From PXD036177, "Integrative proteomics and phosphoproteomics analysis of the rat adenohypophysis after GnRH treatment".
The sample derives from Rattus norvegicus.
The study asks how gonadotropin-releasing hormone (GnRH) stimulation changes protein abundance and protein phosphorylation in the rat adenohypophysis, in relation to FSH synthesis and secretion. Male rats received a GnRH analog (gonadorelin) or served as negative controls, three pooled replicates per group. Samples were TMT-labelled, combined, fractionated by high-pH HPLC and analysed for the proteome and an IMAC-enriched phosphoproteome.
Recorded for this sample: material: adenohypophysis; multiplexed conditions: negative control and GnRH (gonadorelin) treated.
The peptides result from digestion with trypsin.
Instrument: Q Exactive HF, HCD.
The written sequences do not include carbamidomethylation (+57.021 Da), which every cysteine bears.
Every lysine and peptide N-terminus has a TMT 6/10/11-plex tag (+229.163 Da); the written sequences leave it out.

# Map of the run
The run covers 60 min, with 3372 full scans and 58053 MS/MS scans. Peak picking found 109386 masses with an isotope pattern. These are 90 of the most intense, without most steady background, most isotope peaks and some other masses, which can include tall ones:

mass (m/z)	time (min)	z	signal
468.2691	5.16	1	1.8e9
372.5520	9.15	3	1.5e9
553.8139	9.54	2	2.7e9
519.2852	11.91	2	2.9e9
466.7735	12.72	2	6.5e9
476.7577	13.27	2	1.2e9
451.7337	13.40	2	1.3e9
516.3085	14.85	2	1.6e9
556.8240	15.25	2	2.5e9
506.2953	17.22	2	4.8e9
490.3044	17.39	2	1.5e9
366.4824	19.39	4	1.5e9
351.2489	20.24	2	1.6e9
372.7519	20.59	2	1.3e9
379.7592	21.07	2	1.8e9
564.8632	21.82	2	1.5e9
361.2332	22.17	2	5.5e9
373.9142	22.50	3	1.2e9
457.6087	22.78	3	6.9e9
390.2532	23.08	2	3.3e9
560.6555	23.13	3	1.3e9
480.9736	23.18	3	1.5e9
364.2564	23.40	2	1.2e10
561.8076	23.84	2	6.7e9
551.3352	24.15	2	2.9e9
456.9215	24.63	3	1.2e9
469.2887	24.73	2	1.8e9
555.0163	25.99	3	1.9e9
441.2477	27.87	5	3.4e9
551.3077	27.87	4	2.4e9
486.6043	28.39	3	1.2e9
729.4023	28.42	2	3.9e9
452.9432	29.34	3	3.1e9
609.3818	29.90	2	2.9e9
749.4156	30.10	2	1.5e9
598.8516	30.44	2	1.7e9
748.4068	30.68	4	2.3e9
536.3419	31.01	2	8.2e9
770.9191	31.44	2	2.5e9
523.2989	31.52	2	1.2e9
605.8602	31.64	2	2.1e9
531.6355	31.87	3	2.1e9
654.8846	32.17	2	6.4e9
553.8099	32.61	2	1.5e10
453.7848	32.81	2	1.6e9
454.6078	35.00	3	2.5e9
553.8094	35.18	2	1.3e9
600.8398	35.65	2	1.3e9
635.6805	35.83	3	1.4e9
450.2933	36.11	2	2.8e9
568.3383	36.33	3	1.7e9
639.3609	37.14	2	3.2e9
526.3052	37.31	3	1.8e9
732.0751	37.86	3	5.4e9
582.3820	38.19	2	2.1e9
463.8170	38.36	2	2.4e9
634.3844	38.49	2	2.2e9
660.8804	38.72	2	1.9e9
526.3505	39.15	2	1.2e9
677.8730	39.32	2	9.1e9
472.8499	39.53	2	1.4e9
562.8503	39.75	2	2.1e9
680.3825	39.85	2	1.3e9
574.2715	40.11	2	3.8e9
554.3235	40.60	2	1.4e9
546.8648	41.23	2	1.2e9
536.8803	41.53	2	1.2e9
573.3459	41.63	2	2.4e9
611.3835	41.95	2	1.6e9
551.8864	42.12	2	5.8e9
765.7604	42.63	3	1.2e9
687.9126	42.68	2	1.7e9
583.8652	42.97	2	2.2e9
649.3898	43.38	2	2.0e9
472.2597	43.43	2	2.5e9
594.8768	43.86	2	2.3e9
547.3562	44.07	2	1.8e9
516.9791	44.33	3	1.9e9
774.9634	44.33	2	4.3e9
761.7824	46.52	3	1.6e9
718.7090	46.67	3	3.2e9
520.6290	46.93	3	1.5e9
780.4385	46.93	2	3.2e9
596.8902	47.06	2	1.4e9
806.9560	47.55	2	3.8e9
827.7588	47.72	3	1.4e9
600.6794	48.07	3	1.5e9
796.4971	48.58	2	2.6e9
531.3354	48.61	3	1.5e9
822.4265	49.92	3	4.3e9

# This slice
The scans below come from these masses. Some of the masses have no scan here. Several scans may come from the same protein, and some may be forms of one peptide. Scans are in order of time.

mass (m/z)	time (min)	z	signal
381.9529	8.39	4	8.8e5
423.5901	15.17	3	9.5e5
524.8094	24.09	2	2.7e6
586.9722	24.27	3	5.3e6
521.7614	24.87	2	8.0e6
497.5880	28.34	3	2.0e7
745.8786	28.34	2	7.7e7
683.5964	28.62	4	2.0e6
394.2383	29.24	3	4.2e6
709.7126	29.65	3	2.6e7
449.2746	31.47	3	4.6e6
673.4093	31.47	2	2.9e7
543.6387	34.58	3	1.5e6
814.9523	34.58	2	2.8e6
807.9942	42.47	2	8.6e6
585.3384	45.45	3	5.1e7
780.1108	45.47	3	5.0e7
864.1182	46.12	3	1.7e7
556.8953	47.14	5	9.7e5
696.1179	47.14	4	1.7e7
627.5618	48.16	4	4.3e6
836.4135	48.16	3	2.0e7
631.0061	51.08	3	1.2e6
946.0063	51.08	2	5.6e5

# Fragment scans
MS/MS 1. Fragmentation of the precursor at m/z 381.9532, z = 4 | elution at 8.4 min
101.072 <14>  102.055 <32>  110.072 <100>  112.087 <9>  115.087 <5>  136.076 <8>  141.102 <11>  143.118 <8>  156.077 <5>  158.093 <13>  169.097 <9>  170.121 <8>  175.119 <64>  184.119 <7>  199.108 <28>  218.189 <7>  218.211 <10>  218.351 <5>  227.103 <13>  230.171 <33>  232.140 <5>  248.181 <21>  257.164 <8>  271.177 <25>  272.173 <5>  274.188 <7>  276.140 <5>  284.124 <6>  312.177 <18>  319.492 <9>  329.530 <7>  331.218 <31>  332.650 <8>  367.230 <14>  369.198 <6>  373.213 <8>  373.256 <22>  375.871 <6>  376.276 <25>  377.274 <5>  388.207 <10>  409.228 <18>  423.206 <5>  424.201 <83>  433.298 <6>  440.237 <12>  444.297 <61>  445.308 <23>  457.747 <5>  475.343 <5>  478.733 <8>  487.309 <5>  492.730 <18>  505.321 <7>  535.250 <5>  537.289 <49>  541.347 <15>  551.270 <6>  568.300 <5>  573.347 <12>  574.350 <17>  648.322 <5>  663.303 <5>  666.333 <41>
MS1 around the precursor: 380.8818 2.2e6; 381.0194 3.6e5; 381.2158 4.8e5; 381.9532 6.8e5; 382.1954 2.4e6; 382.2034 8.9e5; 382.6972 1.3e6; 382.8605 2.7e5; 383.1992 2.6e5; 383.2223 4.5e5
Ion assignments: 175.119: y(1) | 274.188: y(2) | 373.256: y(3) | 444.297: y(4) | 541.347: y(5) | 271.177: y(5)^2 | 424.201: b(5)^2 | 492.730: b(6)^2 | 158.093: y(1)-17 | 257.164: y(2)-17 | 141.102: internal PA-28 | 169.097: internal PA | 102.055: Imm-E | 110.072: Imm-H | 112.087: Imm-R-17 | 230.171: cleaved tag
Peptide call: RCGEDHPAVVR - confident, 99%

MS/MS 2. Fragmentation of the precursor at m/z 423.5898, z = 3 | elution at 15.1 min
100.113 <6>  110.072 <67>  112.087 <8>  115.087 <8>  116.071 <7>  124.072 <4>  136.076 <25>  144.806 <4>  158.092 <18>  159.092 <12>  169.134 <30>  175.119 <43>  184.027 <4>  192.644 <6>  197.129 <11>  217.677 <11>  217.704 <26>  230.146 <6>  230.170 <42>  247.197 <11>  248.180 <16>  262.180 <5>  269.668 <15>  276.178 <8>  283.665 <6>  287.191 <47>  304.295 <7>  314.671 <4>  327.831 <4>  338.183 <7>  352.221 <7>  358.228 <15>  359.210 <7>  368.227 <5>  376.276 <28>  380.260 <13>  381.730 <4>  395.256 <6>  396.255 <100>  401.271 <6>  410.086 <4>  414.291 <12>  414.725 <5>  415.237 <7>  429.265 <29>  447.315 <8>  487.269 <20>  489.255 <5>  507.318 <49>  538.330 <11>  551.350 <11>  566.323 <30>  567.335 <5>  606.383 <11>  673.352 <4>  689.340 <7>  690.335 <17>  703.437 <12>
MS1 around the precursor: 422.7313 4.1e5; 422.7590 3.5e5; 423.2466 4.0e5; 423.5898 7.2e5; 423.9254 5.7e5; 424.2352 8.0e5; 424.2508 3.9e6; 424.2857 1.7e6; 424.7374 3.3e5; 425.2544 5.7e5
Ion assignments: 376.276: y(1) | 507.318: y(2) | 606.383: y(3) | 703.437: y(4) | 352.221: y(4)^2 | 358.228: b(1) | 429.265: b(2) | 566.323: b(3) | 283.665: b(3)^2 | 381.730: b(5)^2 | 401.271: a(2) | 538.330: a(3) | 110.072: Imm-H | 230.170: cleaved tag
Peptide call: QAHPVMK - confident, 99%

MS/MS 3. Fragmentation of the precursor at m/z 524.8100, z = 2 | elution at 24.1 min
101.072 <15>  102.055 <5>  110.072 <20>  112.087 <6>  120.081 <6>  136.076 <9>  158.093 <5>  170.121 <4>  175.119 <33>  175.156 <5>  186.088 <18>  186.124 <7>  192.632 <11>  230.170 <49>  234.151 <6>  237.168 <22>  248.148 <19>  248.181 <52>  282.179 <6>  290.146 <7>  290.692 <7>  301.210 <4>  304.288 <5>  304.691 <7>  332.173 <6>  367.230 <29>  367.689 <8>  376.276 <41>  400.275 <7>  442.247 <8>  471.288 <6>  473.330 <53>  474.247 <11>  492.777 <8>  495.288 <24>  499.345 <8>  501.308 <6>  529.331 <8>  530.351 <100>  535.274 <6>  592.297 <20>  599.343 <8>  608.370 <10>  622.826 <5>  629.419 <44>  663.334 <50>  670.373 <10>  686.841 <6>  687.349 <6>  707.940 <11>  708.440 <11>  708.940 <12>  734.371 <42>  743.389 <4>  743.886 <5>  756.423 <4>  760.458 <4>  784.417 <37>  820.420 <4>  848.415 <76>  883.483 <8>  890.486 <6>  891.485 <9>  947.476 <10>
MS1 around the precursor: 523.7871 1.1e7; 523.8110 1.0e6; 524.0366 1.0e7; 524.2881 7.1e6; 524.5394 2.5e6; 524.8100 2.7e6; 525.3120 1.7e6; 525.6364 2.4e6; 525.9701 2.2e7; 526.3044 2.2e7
Ion assignments: 175.119: y(1) | 301.210: b(1) | 400.275: b(2) | 499.345: b(3) | 760.458: b(5) | 158.093: y(1)-17 | 112.087: Imm-R-17 | 120.081: Imm-F | 230.170: cleaved tag
Peptide call: AVVFNNR - fairly confident, 90%

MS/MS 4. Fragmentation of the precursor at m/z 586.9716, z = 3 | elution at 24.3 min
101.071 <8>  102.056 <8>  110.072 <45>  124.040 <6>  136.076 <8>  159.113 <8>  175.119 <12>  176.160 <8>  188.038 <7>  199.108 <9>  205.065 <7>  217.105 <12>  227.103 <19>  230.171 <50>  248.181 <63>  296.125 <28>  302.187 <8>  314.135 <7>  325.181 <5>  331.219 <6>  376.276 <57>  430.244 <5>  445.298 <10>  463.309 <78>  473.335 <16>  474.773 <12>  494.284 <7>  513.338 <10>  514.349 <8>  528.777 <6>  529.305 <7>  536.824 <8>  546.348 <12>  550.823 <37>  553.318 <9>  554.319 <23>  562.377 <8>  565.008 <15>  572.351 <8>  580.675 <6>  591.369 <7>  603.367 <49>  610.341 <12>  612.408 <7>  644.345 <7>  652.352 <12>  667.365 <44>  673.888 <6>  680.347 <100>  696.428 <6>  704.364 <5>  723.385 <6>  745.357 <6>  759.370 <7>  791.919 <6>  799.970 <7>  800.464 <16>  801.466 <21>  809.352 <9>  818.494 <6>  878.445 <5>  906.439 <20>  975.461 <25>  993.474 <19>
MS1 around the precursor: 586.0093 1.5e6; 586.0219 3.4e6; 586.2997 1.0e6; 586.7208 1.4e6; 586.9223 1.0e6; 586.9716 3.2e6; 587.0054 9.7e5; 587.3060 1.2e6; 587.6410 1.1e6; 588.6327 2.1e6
Ion assignments: 376.276: y(1) | 463.309: y(2) | 610.341: y(3) | 667.365: y(4) | 331.219: b(1) | 494.284: b(2) | 680.347: b(4) | 906.439: b(6) | 993.474: b(7) | 445.298: y(2)-18 | 546.348: y(3)-64 | 603.367: y(4)-64 | 325.181: y(4)-18^2 | 975.461: b(7)-18 | 652.352: a(4) | 878.445: a(6) | 296.125: internal PES-18 | 314.135: internal PES | 102.056: Imm-E | 136.076: Imm-Y | 230.171: cleaved tag
Peptide call: TYGEPESVGM[+15.9949]SK - confident, 99%

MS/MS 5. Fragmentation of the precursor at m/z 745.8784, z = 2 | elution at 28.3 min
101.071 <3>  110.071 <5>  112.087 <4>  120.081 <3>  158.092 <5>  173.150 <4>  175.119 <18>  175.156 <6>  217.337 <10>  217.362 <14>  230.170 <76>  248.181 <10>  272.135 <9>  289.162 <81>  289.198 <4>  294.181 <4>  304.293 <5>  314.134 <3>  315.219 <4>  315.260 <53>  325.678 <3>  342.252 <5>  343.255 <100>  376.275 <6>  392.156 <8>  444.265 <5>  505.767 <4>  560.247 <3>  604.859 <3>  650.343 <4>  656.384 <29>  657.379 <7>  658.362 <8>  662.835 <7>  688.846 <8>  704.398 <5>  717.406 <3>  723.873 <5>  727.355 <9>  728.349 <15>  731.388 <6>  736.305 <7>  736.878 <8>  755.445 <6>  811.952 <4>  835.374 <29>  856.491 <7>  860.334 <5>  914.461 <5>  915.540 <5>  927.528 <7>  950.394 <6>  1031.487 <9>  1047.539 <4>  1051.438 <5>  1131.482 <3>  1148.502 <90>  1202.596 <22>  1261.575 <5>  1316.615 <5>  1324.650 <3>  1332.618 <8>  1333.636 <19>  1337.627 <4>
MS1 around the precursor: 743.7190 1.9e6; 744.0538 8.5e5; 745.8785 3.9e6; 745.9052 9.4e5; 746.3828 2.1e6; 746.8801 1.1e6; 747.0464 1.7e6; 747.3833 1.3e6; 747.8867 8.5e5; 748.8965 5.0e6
Ion assignments: 175.119: y(1) | 289.162: y(2) | 736.305: y(6) | 835.374: y(7) | 950.394: y(8) | 1051.438: y(9) | 1148.502: y(10) | 343.255: b(1) | 656.384: b(4) | 755.445: b(5) | 856.491: b(6) | 927.528: b(7) | 1202.596: b(9) | 1316.615: b(10) | 158.092: y(1)-17 | 272.135: y(2)-17 | 1131.482: y(10)-17 | 315.260: a(1) | 736.878: p-18^2 | 314.134: internal PTD | 112.087: Imm-R-17 | 230.170: cleaved tag
Peptide call: LPTDVTACDNR - confident, 99%

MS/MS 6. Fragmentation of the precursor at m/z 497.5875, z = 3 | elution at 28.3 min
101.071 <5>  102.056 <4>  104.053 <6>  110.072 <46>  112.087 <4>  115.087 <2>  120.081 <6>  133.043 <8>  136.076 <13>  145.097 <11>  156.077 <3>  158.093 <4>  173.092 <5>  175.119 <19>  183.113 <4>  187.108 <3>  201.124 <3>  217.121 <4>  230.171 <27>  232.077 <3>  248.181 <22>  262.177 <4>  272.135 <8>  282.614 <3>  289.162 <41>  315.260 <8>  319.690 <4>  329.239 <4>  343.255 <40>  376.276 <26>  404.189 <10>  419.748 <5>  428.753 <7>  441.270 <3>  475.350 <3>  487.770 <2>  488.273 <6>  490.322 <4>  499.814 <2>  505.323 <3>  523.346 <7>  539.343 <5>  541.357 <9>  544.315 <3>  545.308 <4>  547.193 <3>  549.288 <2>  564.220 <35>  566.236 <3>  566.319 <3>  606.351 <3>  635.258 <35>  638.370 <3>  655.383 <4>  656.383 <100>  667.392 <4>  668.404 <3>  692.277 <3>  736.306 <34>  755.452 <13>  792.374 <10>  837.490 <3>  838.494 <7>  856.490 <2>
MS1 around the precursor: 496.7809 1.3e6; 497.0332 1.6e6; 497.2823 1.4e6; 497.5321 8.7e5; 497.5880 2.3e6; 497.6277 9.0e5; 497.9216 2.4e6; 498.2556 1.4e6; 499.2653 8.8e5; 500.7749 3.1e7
Same neutral mass as scan 5, in a different charge state and at about the same time. Shared peaks include that scan's b(1), b(4), b(5), y(1), y(2) and y(6).
Ion assignments: 175.119: y(1) | 289.162: y(2) | 404.189: y(3) | 564.220: y(4) | 282.614: y(4)^2 | 635.258: y(5) | 736.306: y(6) | 343.255: b(1) | 541.357: b(3) | 656.383: b(4) | 755.452: b(5) | 158.093: y(1)-17 | 272.135: y(2)-17 | 547.193: y(4)-17 | 566.236: y(10)-17^2 | 523.346: b(3)-18 | 638.370: b(4)-18 | 838.494: b(6)-18 | 315.260: a(1) | 145.097: internal TA-28 | 173.092: internal TA | 183.113: internal VT-18 | 201.124: internal VT | 232.077: internal AC | 112.087: Imm-R-17 | 133.043: Imm-C(cam) | 230.171: cleaved tag
Peptide call: LPTDVTACDNR - confident, 99%

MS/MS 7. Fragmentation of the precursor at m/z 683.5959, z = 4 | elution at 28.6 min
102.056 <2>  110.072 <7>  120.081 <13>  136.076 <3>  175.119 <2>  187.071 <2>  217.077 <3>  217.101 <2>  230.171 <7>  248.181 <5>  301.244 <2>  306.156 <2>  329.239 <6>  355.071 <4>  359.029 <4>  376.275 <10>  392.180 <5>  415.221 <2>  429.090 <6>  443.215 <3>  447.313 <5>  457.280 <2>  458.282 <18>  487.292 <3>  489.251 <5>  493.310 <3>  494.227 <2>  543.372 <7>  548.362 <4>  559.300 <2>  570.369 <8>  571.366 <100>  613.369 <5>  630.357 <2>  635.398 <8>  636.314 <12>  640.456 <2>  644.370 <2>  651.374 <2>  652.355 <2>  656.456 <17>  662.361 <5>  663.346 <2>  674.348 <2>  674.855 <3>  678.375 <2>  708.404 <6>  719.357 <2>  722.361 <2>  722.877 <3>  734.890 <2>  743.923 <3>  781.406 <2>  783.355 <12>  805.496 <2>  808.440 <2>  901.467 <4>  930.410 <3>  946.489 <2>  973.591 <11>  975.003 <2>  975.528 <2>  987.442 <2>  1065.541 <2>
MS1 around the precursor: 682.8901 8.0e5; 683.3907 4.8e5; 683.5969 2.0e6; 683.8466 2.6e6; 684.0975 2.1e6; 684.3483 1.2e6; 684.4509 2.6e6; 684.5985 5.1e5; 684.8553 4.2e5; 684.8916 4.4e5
Ion assignments: 376.275: y(1) | 447.313: y(2) | 548.362: y(3) | 635.398: y(4) | 805.496: y(6) | 973.591: y(8) | 487.292: y(8)^2 | 708.404: y(12)^2 | 743.923: y(13)^2 | 808.440: y(14)^2 | 901.467: y(16)^2 | 975.003: y(17)^2 | 489.251: b(3) | 636.314: b(4) | 783.355: b(5) | 930.410: b(6) | 987.442: b(7) | 651.374: y(11)-17^2 | 719.357: b(5)-64 | 306.156: internal PAH | 443.215: internal PAHH | 102.056: Imm-E | 110.072: Imm-H | 120.081: Imm-F | 230.171: cleaved tag
Peptide call: GSDFM[+15.9949]FGEEAPAHHPAAVSTAK - confident, 99%

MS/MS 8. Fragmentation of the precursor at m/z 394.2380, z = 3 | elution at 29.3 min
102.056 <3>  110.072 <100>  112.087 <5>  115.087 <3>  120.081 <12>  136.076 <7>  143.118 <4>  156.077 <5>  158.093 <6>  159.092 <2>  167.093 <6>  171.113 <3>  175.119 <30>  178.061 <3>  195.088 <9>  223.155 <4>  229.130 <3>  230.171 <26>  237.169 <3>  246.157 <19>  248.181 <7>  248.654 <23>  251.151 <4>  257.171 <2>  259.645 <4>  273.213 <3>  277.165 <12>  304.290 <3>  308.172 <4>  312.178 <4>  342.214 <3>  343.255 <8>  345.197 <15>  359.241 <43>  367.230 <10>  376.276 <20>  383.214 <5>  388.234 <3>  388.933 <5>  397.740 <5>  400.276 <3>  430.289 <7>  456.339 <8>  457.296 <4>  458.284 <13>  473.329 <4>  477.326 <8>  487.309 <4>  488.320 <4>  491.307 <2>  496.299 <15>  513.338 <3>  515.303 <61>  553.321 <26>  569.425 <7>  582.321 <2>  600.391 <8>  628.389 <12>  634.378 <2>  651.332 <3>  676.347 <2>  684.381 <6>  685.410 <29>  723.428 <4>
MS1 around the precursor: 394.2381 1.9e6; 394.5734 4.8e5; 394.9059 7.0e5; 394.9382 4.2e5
Ion assignments: 175.119: y(1) | 246.157: y(2) | 359.241: y(3) | 496.299: y(4) | 248.654: y(4)^2 | 553.321: y(5) | 277.165: y(5)^2 | 723.428: y(7) | 345.197: b(1) | 458.284: b(2) | 515.303: b(3) | 628.389: b(4) | 685.410: b(5) | 158.093: y(1)-17 | 229.130: y(2)-17 | 342.214: y(3)-17 | 430.289: a(2) | 487.309: a(3) | 600.391: a(4) | 388.234: p-18^3 | 143.118: internal LG-28 | 167.093: internal GH-28 | 171.113: internal LG | 195.088: internal GH | 223.155: internal HL-28 | 251.151: internal HL | 308.172: internal LGH | 110.072: Imm-H | 112.087: Imm-R-17 | 230.171: cleaved tag
Peptide call: DLGLGHLAR - confident, 99%

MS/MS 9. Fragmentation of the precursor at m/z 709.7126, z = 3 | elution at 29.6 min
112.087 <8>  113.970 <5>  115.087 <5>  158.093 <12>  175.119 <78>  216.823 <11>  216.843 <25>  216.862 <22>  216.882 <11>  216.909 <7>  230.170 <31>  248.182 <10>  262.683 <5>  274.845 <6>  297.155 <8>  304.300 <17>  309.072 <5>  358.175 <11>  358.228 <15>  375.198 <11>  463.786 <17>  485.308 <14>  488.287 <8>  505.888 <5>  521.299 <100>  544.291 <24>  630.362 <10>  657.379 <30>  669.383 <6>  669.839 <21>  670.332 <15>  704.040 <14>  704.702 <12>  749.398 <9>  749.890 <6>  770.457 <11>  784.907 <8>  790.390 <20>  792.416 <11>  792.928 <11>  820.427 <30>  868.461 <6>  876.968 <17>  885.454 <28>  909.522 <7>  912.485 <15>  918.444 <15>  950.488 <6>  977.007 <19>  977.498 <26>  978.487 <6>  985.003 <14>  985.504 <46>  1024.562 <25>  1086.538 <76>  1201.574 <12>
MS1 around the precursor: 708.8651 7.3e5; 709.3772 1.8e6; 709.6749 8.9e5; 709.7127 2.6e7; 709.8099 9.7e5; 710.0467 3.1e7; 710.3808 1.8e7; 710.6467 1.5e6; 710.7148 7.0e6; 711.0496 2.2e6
Ion assignments: 175.119: y(1) | 375.198: y(3) | 488.287: y(4) | 630.362: y(6) | 790.390: y(7) | 918.444: y(8) | 1086.538: y(10) | 1201.574: y(11) | 792.416: y(14)^2 | 885.454: y(16)^2 | 358.228: b(1) | 544.291: b(3) | 657.379: b(4) | 770.457: b(5) | 463.786: b(6)^2 | 521.299: b(7)^2 | 669.383: b(10)^2 | 749.398: b(11)^2 | 784.907: b(12)^2 | 820.427: b(13)^2 | 876.968: b(14)^2 | 912.485: b(15)^2 | 977.007: b(16)^2 | 158.093: y(1)-17 | 358.175: y(3)-17 | 670.332: y(12)-18^2 | 1024.562: b(7)-17 | 868.461: b(14)-17^2 | 704.040: p-17^3 | 297.155: internal PAQ | 112.087: Imm-R-17 | 230.170: cleaved tag
Peptide call: QGELIRDPAQCAAIAER - confident, 99%

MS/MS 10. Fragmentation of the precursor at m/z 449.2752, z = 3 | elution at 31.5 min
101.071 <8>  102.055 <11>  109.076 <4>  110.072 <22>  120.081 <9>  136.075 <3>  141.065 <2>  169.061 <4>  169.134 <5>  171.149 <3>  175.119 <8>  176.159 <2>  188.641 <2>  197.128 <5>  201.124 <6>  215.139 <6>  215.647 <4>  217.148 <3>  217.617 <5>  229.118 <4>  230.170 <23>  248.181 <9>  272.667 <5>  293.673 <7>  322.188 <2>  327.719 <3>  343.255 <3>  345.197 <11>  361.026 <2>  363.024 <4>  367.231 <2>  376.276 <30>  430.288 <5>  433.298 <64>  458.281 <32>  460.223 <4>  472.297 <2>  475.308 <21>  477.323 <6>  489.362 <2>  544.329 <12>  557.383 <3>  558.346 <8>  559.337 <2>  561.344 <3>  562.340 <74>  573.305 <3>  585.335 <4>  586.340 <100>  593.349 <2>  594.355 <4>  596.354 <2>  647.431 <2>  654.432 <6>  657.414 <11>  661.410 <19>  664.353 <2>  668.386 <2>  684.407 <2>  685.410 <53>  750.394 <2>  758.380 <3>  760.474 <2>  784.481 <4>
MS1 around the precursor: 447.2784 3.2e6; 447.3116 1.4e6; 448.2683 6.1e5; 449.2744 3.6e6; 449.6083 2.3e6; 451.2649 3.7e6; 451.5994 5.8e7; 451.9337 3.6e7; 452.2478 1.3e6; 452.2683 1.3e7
Ion assignments: 376.276: y(1) | 188.641: y(1)^2 | 433.298: y(2) | 562.340: y(3) | 661.410: y(4) | 760.474: y(5) | 345.197: b(1) | 458.281: b(2) | 586.340: b(3) | 685.410: b(4) | 784.481: b(5) | 544.329: y(3)-18 | 272.667: y(3)-18^2 | 668.386: b(4)-17 | 430.288: a(2) | 558.346: a(3) | 657.414: a(4) | 201.124: internal VE-28 | 229.118: internal VE | 101.071: Imm-Q | 102.055: Imm-E | 230.170: cleaved tag
Peptide call: DIQVVEGK - confident, 99%

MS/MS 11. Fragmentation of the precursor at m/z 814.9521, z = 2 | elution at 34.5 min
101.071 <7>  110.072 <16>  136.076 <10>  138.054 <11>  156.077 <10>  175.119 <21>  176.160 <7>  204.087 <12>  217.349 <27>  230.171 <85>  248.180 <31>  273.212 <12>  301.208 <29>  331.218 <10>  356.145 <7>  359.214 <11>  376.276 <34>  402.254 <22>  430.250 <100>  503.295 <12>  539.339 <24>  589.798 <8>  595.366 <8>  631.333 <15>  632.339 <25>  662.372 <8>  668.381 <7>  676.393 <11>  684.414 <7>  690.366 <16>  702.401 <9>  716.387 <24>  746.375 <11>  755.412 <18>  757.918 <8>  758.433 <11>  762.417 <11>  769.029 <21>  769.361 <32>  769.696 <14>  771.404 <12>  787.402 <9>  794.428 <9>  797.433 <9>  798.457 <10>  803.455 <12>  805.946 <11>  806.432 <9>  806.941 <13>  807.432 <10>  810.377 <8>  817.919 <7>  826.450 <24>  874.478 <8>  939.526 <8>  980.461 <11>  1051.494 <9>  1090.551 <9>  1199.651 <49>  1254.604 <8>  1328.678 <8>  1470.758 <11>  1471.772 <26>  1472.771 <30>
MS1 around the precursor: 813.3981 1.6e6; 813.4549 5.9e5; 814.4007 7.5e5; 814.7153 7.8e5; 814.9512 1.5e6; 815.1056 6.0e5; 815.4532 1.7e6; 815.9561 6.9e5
Ion assignments: 376.276: y(1) | 539.339: y(2) | 668.381: y(3) | 755.412: y(4) | 826.450: y(5) | 939.526: y(6) | 1199.651: y(8) | 1328.678: y(9) | 301.208: b(1) | 430.250: b(2) | 690.366: b(4) | 803.455: b(5) | 874.478: b(6) | 1090.551: b(8) | 273.212: a(1) | 402.254: a(2) | 662.372: a(4) | 805.946: p-18^2 | 806.432: p-17^2 | 136.076: Imm-Y | 230.171: cleaved tag | 806.941: p-17^2 13C
Peptide call: AEPYIASEYK - confident, 99%

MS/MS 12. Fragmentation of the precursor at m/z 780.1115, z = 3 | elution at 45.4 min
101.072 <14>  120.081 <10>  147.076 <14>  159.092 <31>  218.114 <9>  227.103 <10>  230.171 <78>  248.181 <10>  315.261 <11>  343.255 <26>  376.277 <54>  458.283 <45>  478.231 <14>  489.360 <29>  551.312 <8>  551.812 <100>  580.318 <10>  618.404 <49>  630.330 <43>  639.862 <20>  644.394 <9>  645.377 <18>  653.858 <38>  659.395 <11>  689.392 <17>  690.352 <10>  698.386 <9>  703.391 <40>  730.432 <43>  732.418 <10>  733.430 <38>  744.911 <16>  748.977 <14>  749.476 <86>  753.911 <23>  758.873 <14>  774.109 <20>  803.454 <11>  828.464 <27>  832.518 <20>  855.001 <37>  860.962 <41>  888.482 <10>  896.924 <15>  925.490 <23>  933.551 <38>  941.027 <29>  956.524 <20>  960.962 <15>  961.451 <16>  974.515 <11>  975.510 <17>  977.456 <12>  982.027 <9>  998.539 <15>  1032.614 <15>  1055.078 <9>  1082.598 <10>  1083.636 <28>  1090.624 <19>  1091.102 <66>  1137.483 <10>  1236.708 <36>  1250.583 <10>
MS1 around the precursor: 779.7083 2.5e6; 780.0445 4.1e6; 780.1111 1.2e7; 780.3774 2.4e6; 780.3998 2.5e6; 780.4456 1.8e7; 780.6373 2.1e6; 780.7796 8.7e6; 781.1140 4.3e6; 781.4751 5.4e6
Ion assignments: 376.277: y(1) | 489.360: y(2) | 618.404: y(3) | 733.430: y(4) | 933.551: y(6) | 1032.614: y(7) | 1236.708: y(9) | 855.001: y(11)^2 | 941.027: y(13)^2 | 998.539: y(14)^2 | 343.255: b(1) | 458.283: b(2) | 630.330: b(4) | 551.812: b(6)^2 | 580.318: b(7)^2 | 653.858: b(8)^2 | 703.391: b(9)^2 | 753.911: b(10)^2 | 803.454: b(11)^2 | 860.962: b(12)^2 | 925.490: b(13)^2 | 982.027: b(14)^2 | 744.911: b(10)-18^2 | 315.261: a(1) | 774.109: p-18^3 | 120.081: Imm-F | 230.171: cleaved tag
Peptide call: IDGDKDGFVTVDELK - confident, 99%

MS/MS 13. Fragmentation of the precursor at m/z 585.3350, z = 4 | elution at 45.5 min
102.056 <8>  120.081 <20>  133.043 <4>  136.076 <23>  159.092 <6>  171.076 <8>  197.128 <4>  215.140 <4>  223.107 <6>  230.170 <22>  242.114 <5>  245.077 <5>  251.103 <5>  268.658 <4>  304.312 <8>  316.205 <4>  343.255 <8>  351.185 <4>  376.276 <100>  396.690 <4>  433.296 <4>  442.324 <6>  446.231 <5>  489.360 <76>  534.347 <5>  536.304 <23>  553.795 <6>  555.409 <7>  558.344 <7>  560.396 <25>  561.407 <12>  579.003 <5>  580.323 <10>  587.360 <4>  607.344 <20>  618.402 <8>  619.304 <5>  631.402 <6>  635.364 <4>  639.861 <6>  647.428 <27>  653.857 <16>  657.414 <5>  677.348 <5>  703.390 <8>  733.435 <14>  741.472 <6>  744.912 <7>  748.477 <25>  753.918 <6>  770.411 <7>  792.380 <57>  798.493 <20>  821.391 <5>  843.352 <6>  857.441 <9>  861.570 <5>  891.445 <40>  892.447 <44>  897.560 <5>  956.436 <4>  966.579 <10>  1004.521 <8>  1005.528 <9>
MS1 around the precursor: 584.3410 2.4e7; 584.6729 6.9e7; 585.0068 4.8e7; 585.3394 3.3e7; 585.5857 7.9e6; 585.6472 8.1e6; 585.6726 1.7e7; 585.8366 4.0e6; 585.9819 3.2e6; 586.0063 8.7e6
The same neutral mass as scan 12, at another charge and at about the same time. The peaks in common include scan 12's b(7)^2, b(8)^2, b(9)^2, b(10)^2, y(1), y(2), y(3) and y(4).
Ion assignments: 376.276: y(1) | 489.360: y(2) | 618.402: y(3) | 733.435: y(4) | 343.255: b(1) | 580.323: b(7)^2 | 653.857: b(8)^2 | 703.390: b(9)^2 | 753.918: b(10)^2 | 744.912: b(10)-18^2 | 102.056: Imm-E | 120.081: Imm-F | 230.170: cleaved tag
Peptide call: IDGDKDGFVTVDELK - confident, 99%
Another precursor seems to contribute: LVLADGVSYACK, charge 3, m/z 585.34; its peaks: 442.324: b(2) | 536.304: y(2) | 555.409: b(3) | 607.344: y(3) | 741.472: b(5) | 770.411: y(4) | 798.493: b(6) | 857.441: y(5) | 897.560: b(7)

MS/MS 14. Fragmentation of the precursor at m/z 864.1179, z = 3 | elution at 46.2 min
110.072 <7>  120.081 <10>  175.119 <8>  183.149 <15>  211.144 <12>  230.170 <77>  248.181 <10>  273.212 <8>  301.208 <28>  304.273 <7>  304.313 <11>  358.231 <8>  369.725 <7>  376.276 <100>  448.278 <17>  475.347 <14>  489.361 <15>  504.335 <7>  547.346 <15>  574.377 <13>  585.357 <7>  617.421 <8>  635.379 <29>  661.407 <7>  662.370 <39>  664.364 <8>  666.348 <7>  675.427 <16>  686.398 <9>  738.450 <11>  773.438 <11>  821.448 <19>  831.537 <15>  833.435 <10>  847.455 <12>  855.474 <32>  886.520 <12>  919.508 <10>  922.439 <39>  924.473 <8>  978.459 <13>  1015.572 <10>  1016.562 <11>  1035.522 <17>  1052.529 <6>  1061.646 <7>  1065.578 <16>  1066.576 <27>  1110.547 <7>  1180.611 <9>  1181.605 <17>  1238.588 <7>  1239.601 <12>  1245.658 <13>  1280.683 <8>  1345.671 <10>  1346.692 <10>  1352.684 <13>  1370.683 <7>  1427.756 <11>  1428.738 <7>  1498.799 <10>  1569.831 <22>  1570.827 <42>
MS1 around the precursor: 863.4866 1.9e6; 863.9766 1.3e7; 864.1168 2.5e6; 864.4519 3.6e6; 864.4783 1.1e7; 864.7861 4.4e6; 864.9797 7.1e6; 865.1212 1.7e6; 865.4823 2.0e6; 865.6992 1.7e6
Ion assignments: 175.119: y(1) | 922.439: y(8) | 1035.522: y(9) | 1245.658: y(11) | 358.231: b(1) | 585.357: b(3) | 686.398: b(4) | 773.438: b(5) | 886.520: b(6) | 1015.572: b(7) | 1345.671: b(10) | 120.081: Imm-F | 230.170: cleaved tag
Peptide call: QQVTSLETNDPILGFQATNER - confident, 99%
Another precursor seems to contribute: AFVDFNEGEIK, charge 2, m/z 863.98; its peaks: 376.276: y(1) | 448.278: b(2) | 489.361: y(2) | 547.346: b(3) | 662.370: b(4) | 675.427: y(4) | 1052.529: b(7) | 1065.578: y(7) | 1180.611: y(8) | 1238.588: b(9)

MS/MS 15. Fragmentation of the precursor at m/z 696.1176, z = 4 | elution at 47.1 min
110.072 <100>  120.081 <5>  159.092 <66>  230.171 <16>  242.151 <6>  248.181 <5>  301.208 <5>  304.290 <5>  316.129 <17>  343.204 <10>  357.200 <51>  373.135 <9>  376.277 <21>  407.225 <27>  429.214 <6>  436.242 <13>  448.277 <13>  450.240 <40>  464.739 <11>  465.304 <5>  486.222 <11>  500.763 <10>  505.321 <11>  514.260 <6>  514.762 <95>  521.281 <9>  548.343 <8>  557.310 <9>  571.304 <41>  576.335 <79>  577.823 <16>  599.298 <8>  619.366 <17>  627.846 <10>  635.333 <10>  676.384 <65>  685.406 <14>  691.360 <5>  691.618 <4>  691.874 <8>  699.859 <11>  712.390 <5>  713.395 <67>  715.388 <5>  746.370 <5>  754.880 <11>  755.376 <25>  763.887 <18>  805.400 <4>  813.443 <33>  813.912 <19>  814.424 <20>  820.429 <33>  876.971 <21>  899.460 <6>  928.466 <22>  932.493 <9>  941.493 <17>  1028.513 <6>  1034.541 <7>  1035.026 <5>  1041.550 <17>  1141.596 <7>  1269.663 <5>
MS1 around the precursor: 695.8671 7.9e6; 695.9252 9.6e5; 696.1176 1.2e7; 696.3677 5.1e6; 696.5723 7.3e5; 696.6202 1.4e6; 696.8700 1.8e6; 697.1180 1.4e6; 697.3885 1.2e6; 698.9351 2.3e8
Ion assignments: 376.277: y(1) | 505.321: y(2) | 619.366: y(3) | 676.384: y(4) | 813.443: y(5) | 407.225: y(5)^2 | 928.466: y(6) | 464.739: y(6)^2 | 1041.550: y(7) | 521.281: y(7)^2 | 577.823: y(8)^2 | 1269.663: y(9) | 635.333: y(9)^2 | 699.859: y(10)^2 | 763.887: y(11)^2 | 820.429: y(12)^2 | 876.971: y(13)^2 | 941.493: y(14)^2 | 1034.541: y(15)^2 | 301.208: b(1) | 448.277: b(2) | 576.335: b(3) | 713.395: b(4) | 357.200: b(4)^2 | 450.240: b(5)^2 | 1028.513: b(6) | 514.762: b(6)^2 | 1141.596: b(7) | 571.304: b(7)^2 | 627.846: b(8)^2 | 691.874: b(9)^2 | 813.912: b(11)^2 | 754.880: y(11)-18^2 | 755.376: y(11)-17^2 | 932.493: y(14)-18^2 | 805.400: b(11)-17^2 | 548.343: a(3) | 691.360: p-18^4 | 242.151: internal IQ | 316.129: internal WE | 373.135: internal QED | 429.214: internal WEI | 486.222: internal IQED | 110.072: Imm-H | 120.081: Imm-F | 159.092: Imm-W | 230.171: cleaved tag
Peptide call: AFQHWEIIQEDILDHGNEK picked at isotope +1 - confident, 99%

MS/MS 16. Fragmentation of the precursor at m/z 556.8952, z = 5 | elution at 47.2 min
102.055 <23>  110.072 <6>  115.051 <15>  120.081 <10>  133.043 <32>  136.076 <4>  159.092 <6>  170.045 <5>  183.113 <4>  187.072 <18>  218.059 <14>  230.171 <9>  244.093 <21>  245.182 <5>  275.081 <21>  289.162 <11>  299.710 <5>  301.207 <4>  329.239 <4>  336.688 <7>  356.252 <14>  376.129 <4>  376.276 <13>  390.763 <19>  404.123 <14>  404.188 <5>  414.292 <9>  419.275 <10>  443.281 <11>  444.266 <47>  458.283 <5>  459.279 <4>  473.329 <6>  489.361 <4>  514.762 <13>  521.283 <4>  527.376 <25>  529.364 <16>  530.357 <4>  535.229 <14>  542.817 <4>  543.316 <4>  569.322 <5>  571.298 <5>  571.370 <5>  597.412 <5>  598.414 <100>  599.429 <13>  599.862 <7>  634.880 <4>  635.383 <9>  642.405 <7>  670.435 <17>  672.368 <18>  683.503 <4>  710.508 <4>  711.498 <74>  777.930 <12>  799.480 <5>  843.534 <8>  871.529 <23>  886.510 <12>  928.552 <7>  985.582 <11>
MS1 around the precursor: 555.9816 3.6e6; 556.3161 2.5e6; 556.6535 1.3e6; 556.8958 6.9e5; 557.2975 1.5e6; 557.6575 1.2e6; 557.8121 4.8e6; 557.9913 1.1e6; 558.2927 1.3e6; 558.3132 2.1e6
Ion assignments: 376.276: y(1) | 521.283: y(7)^2 | 301.207: b(1) | 514.762: b(6)^2 | 571.298: b(7)^2 | 102.055: Imm-E | 110.072: Imm-H | 120.081: Imm-F | 159.092: Imm-W | 230.171: cleaved tag
Peptide call: AFQHWEIIQEDILDHGNEK - fairly confident, 90%

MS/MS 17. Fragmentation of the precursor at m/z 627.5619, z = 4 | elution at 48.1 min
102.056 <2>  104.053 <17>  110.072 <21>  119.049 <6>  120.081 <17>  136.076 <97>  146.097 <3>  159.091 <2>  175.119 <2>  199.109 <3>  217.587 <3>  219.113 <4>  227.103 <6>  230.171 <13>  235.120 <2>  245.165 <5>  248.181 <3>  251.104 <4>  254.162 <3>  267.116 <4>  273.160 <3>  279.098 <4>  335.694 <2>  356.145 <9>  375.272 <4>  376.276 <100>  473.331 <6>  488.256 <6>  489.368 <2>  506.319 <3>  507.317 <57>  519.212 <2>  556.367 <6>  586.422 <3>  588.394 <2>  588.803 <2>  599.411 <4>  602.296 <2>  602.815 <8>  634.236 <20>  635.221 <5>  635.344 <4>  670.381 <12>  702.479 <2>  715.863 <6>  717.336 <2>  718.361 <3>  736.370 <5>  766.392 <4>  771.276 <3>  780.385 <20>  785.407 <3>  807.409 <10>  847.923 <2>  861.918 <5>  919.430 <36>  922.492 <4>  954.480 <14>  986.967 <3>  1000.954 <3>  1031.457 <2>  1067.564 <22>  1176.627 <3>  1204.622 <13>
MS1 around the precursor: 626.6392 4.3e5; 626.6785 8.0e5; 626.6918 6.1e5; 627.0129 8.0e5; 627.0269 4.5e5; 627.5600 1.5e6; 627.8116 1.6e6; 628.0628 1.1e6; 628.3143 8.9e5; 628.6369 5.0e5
Ion assignments: 376.276: y(1) | 507.317: y(2) | 254.162: y(2)^2 | 670.381: y(3) | 335.694: y(3)^2 | 785.407: y(4) | 488.256: b(2) | 736.370: b(4) | 807.409: b(5) | 954.480: b(6) | 1067.564: b(7) | 1204.622: b(8) | 602.815: b(8)^2 | 715.863: b(10)^2 | 780.385: b(11)^2 | 861.918: b(12)^2 | 919.430: b(13)^2 | 1000.954: b(14)^2 | 718.361: b(4)-18 | 1176.627: a(8) | 199.109: internal PE-28 | 219.113: internal AF | 227.103: internal PE | 235.120: internal HP | 251.104: internal YD-28 | 279.098: internal YD | 356.145: internal PEE | 519.212: internal PEEY | 634.236: internal PEEYD | 102.056: Imm-E | 104.053: Imm-M | 110.072: Imm-H | 120.081: Imm-F | 136.076: Imm-Y | 230.171: cleaved tag
Peptide call: EEFTAFLHPEEYDYMK - confident, 99%

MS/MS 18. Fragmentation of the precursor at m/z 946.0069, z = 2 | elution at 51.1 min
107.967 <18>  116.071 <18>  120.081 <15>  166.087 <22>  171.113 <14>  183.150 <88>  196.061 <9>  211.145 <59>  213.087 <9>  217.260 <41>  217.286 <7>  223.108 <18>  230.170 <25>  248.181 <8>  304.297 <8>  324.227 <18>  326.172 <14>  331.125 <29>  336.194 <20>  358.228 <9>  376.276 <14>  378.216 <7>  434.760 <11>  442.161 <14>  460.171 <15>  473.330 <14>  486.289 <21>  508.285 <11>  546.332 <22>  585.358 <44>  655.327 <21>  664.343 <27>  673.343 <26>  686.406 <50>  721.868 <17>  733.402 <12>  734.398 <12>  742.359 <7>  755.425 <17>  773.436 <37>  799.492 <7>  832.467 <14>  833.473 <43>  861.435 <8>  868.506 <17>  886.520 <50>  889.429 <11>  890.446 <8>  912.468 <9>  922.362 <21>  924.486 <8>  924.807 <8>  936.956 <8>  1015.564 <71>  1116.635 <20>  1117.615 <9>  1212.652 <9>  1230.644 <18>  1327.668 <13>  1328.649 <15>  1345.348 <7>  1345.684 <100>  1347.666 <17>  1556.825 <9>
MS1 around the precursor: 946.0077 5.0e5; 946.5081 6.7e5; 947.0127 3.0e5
Relative to scan 14, the neutral mass is about 699.33 Da lighter. Shared peaks include that scan's b(1), b(3), b(4), b(5), b(6), b(7) and b(10). Shifted by that mass: scan 14's y(8) to 223.108 (y(2) here), y(9) to 336.194 (y(3) here), y(11) to 546.332 (y(5) here).
Ion assignments: 166.087: y(1) | 223.108: y(2) | 336.194: y(3) | 546.332: y(5) | 358.228: b(1) | 486.289: b(2) | 585.358: b(3) | 686.406: b(4) | 773.436: b(5) | 886.520: b(6) | 1015.564: b(7) | 1230.644: b(9) | 1345.684: b(10) | 755.425: b(5)-18 | 868.506: b(6)-18 | 1212.652: b(9)-18 | 1327.668: b(10)-18 | 1328.649: b(10)-17 | 171.113: internal LG | 183.150: internal PI-28 | 211.145: internal PI | 213.087: internal DP | 324.227: internal PIL | 326.172: internal DPI | 331.125: internal TND | 460.171: internal ETND | 120.081: Imm-F | 230.170: cleaved tag
Peptide call: QQVTSLETNDPILGF - confident, 99%

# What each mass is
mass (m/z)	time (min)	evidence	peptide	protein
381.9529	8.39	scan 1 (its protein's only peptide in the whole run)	RCGEDHPAVVR	Hirip3 (rests on one peptide)
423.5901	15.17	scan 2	QAHPVMK	Rrp12
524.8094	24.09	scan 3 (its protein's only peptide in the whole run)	AVVFNNR	Abhd1 (rests on one peptide)
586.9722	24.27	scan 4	TYGEPESVGM[+15.9949]SK	Emd
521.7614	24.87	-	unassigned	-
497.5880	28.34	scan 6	LPTDVTACDNR	Nudcd1
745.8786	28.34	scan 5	LPTDVTACDNR	Nudcd1
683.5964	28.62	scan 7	GSDFM[+15.9949]FGEEAPAHHPAAVSTAK	Rrp12
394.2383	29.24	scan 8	DLGLGHLAR	Rrp12
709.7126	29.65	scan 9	QGELIRDPAQCAAIAER	Nudcd1
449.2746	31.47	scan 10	DIQVVEGK	Nudcd1
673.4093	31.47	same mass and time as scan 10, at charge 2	DIQVVEGK	Nudcd1
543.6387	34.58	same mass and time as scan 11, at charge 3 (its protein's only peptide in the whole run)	AEPYIASEYK	Dock9 (rests on one peptide)
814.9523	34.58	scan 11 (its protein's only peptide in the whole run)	AEPYIASEYK	Dock9 (rests on one peptide)
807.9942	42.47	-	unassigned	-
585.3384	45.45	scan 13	IDGDKDGFVTVDELK	Calu
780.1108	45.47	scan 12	IDGDKDGFVTVDELK	Calu
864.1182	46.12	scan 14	QQVTSLETNDPILGFQATNER	Nudcd1
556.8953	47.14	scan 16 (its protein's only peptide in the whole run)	AFQHWEIIQEDILDHGNEK	Nts (rests on one peptide)
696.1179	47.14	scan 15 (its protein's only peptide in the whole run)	AFQHWEIIQEDILDHGNEK picked at isotope +1	Nts (rests on one peptide)
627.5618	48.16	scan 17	EEFTAFLHPEEYDYMK	Calu
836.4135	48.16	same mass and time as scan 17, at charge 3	EEFTAFLHPEEYDYMK	Calu
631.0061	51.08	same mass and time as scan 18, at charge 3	QQVTSLETNDPILGF	Nudcd1
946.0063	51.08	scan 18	QQVTSLETNDPILGF	Nudcd1

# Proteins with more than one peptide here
- Scans 2, 7 and 8: 3 peptides of Ribosomal RNA processing 12 (Rrp12, M0R3M8). These scans cover residues 266-287, 408-416 and 505-511 of its 1295 residues.
- Scans 5, 6, 9, 10, 14 and 18: 5 peptides of NudC domain-containing protein 1 (Nudcd1, A0A9K3Y8F7). These scans cover residues 103-113, 314-321, 363-379 and 542-562 of its 580 residues.
- Scans 12, 13 and 17: 2 peptides of Calumenin (Calu, G3V6S3). These scans cover residues 80-94 and 174-189 of its 315 residues.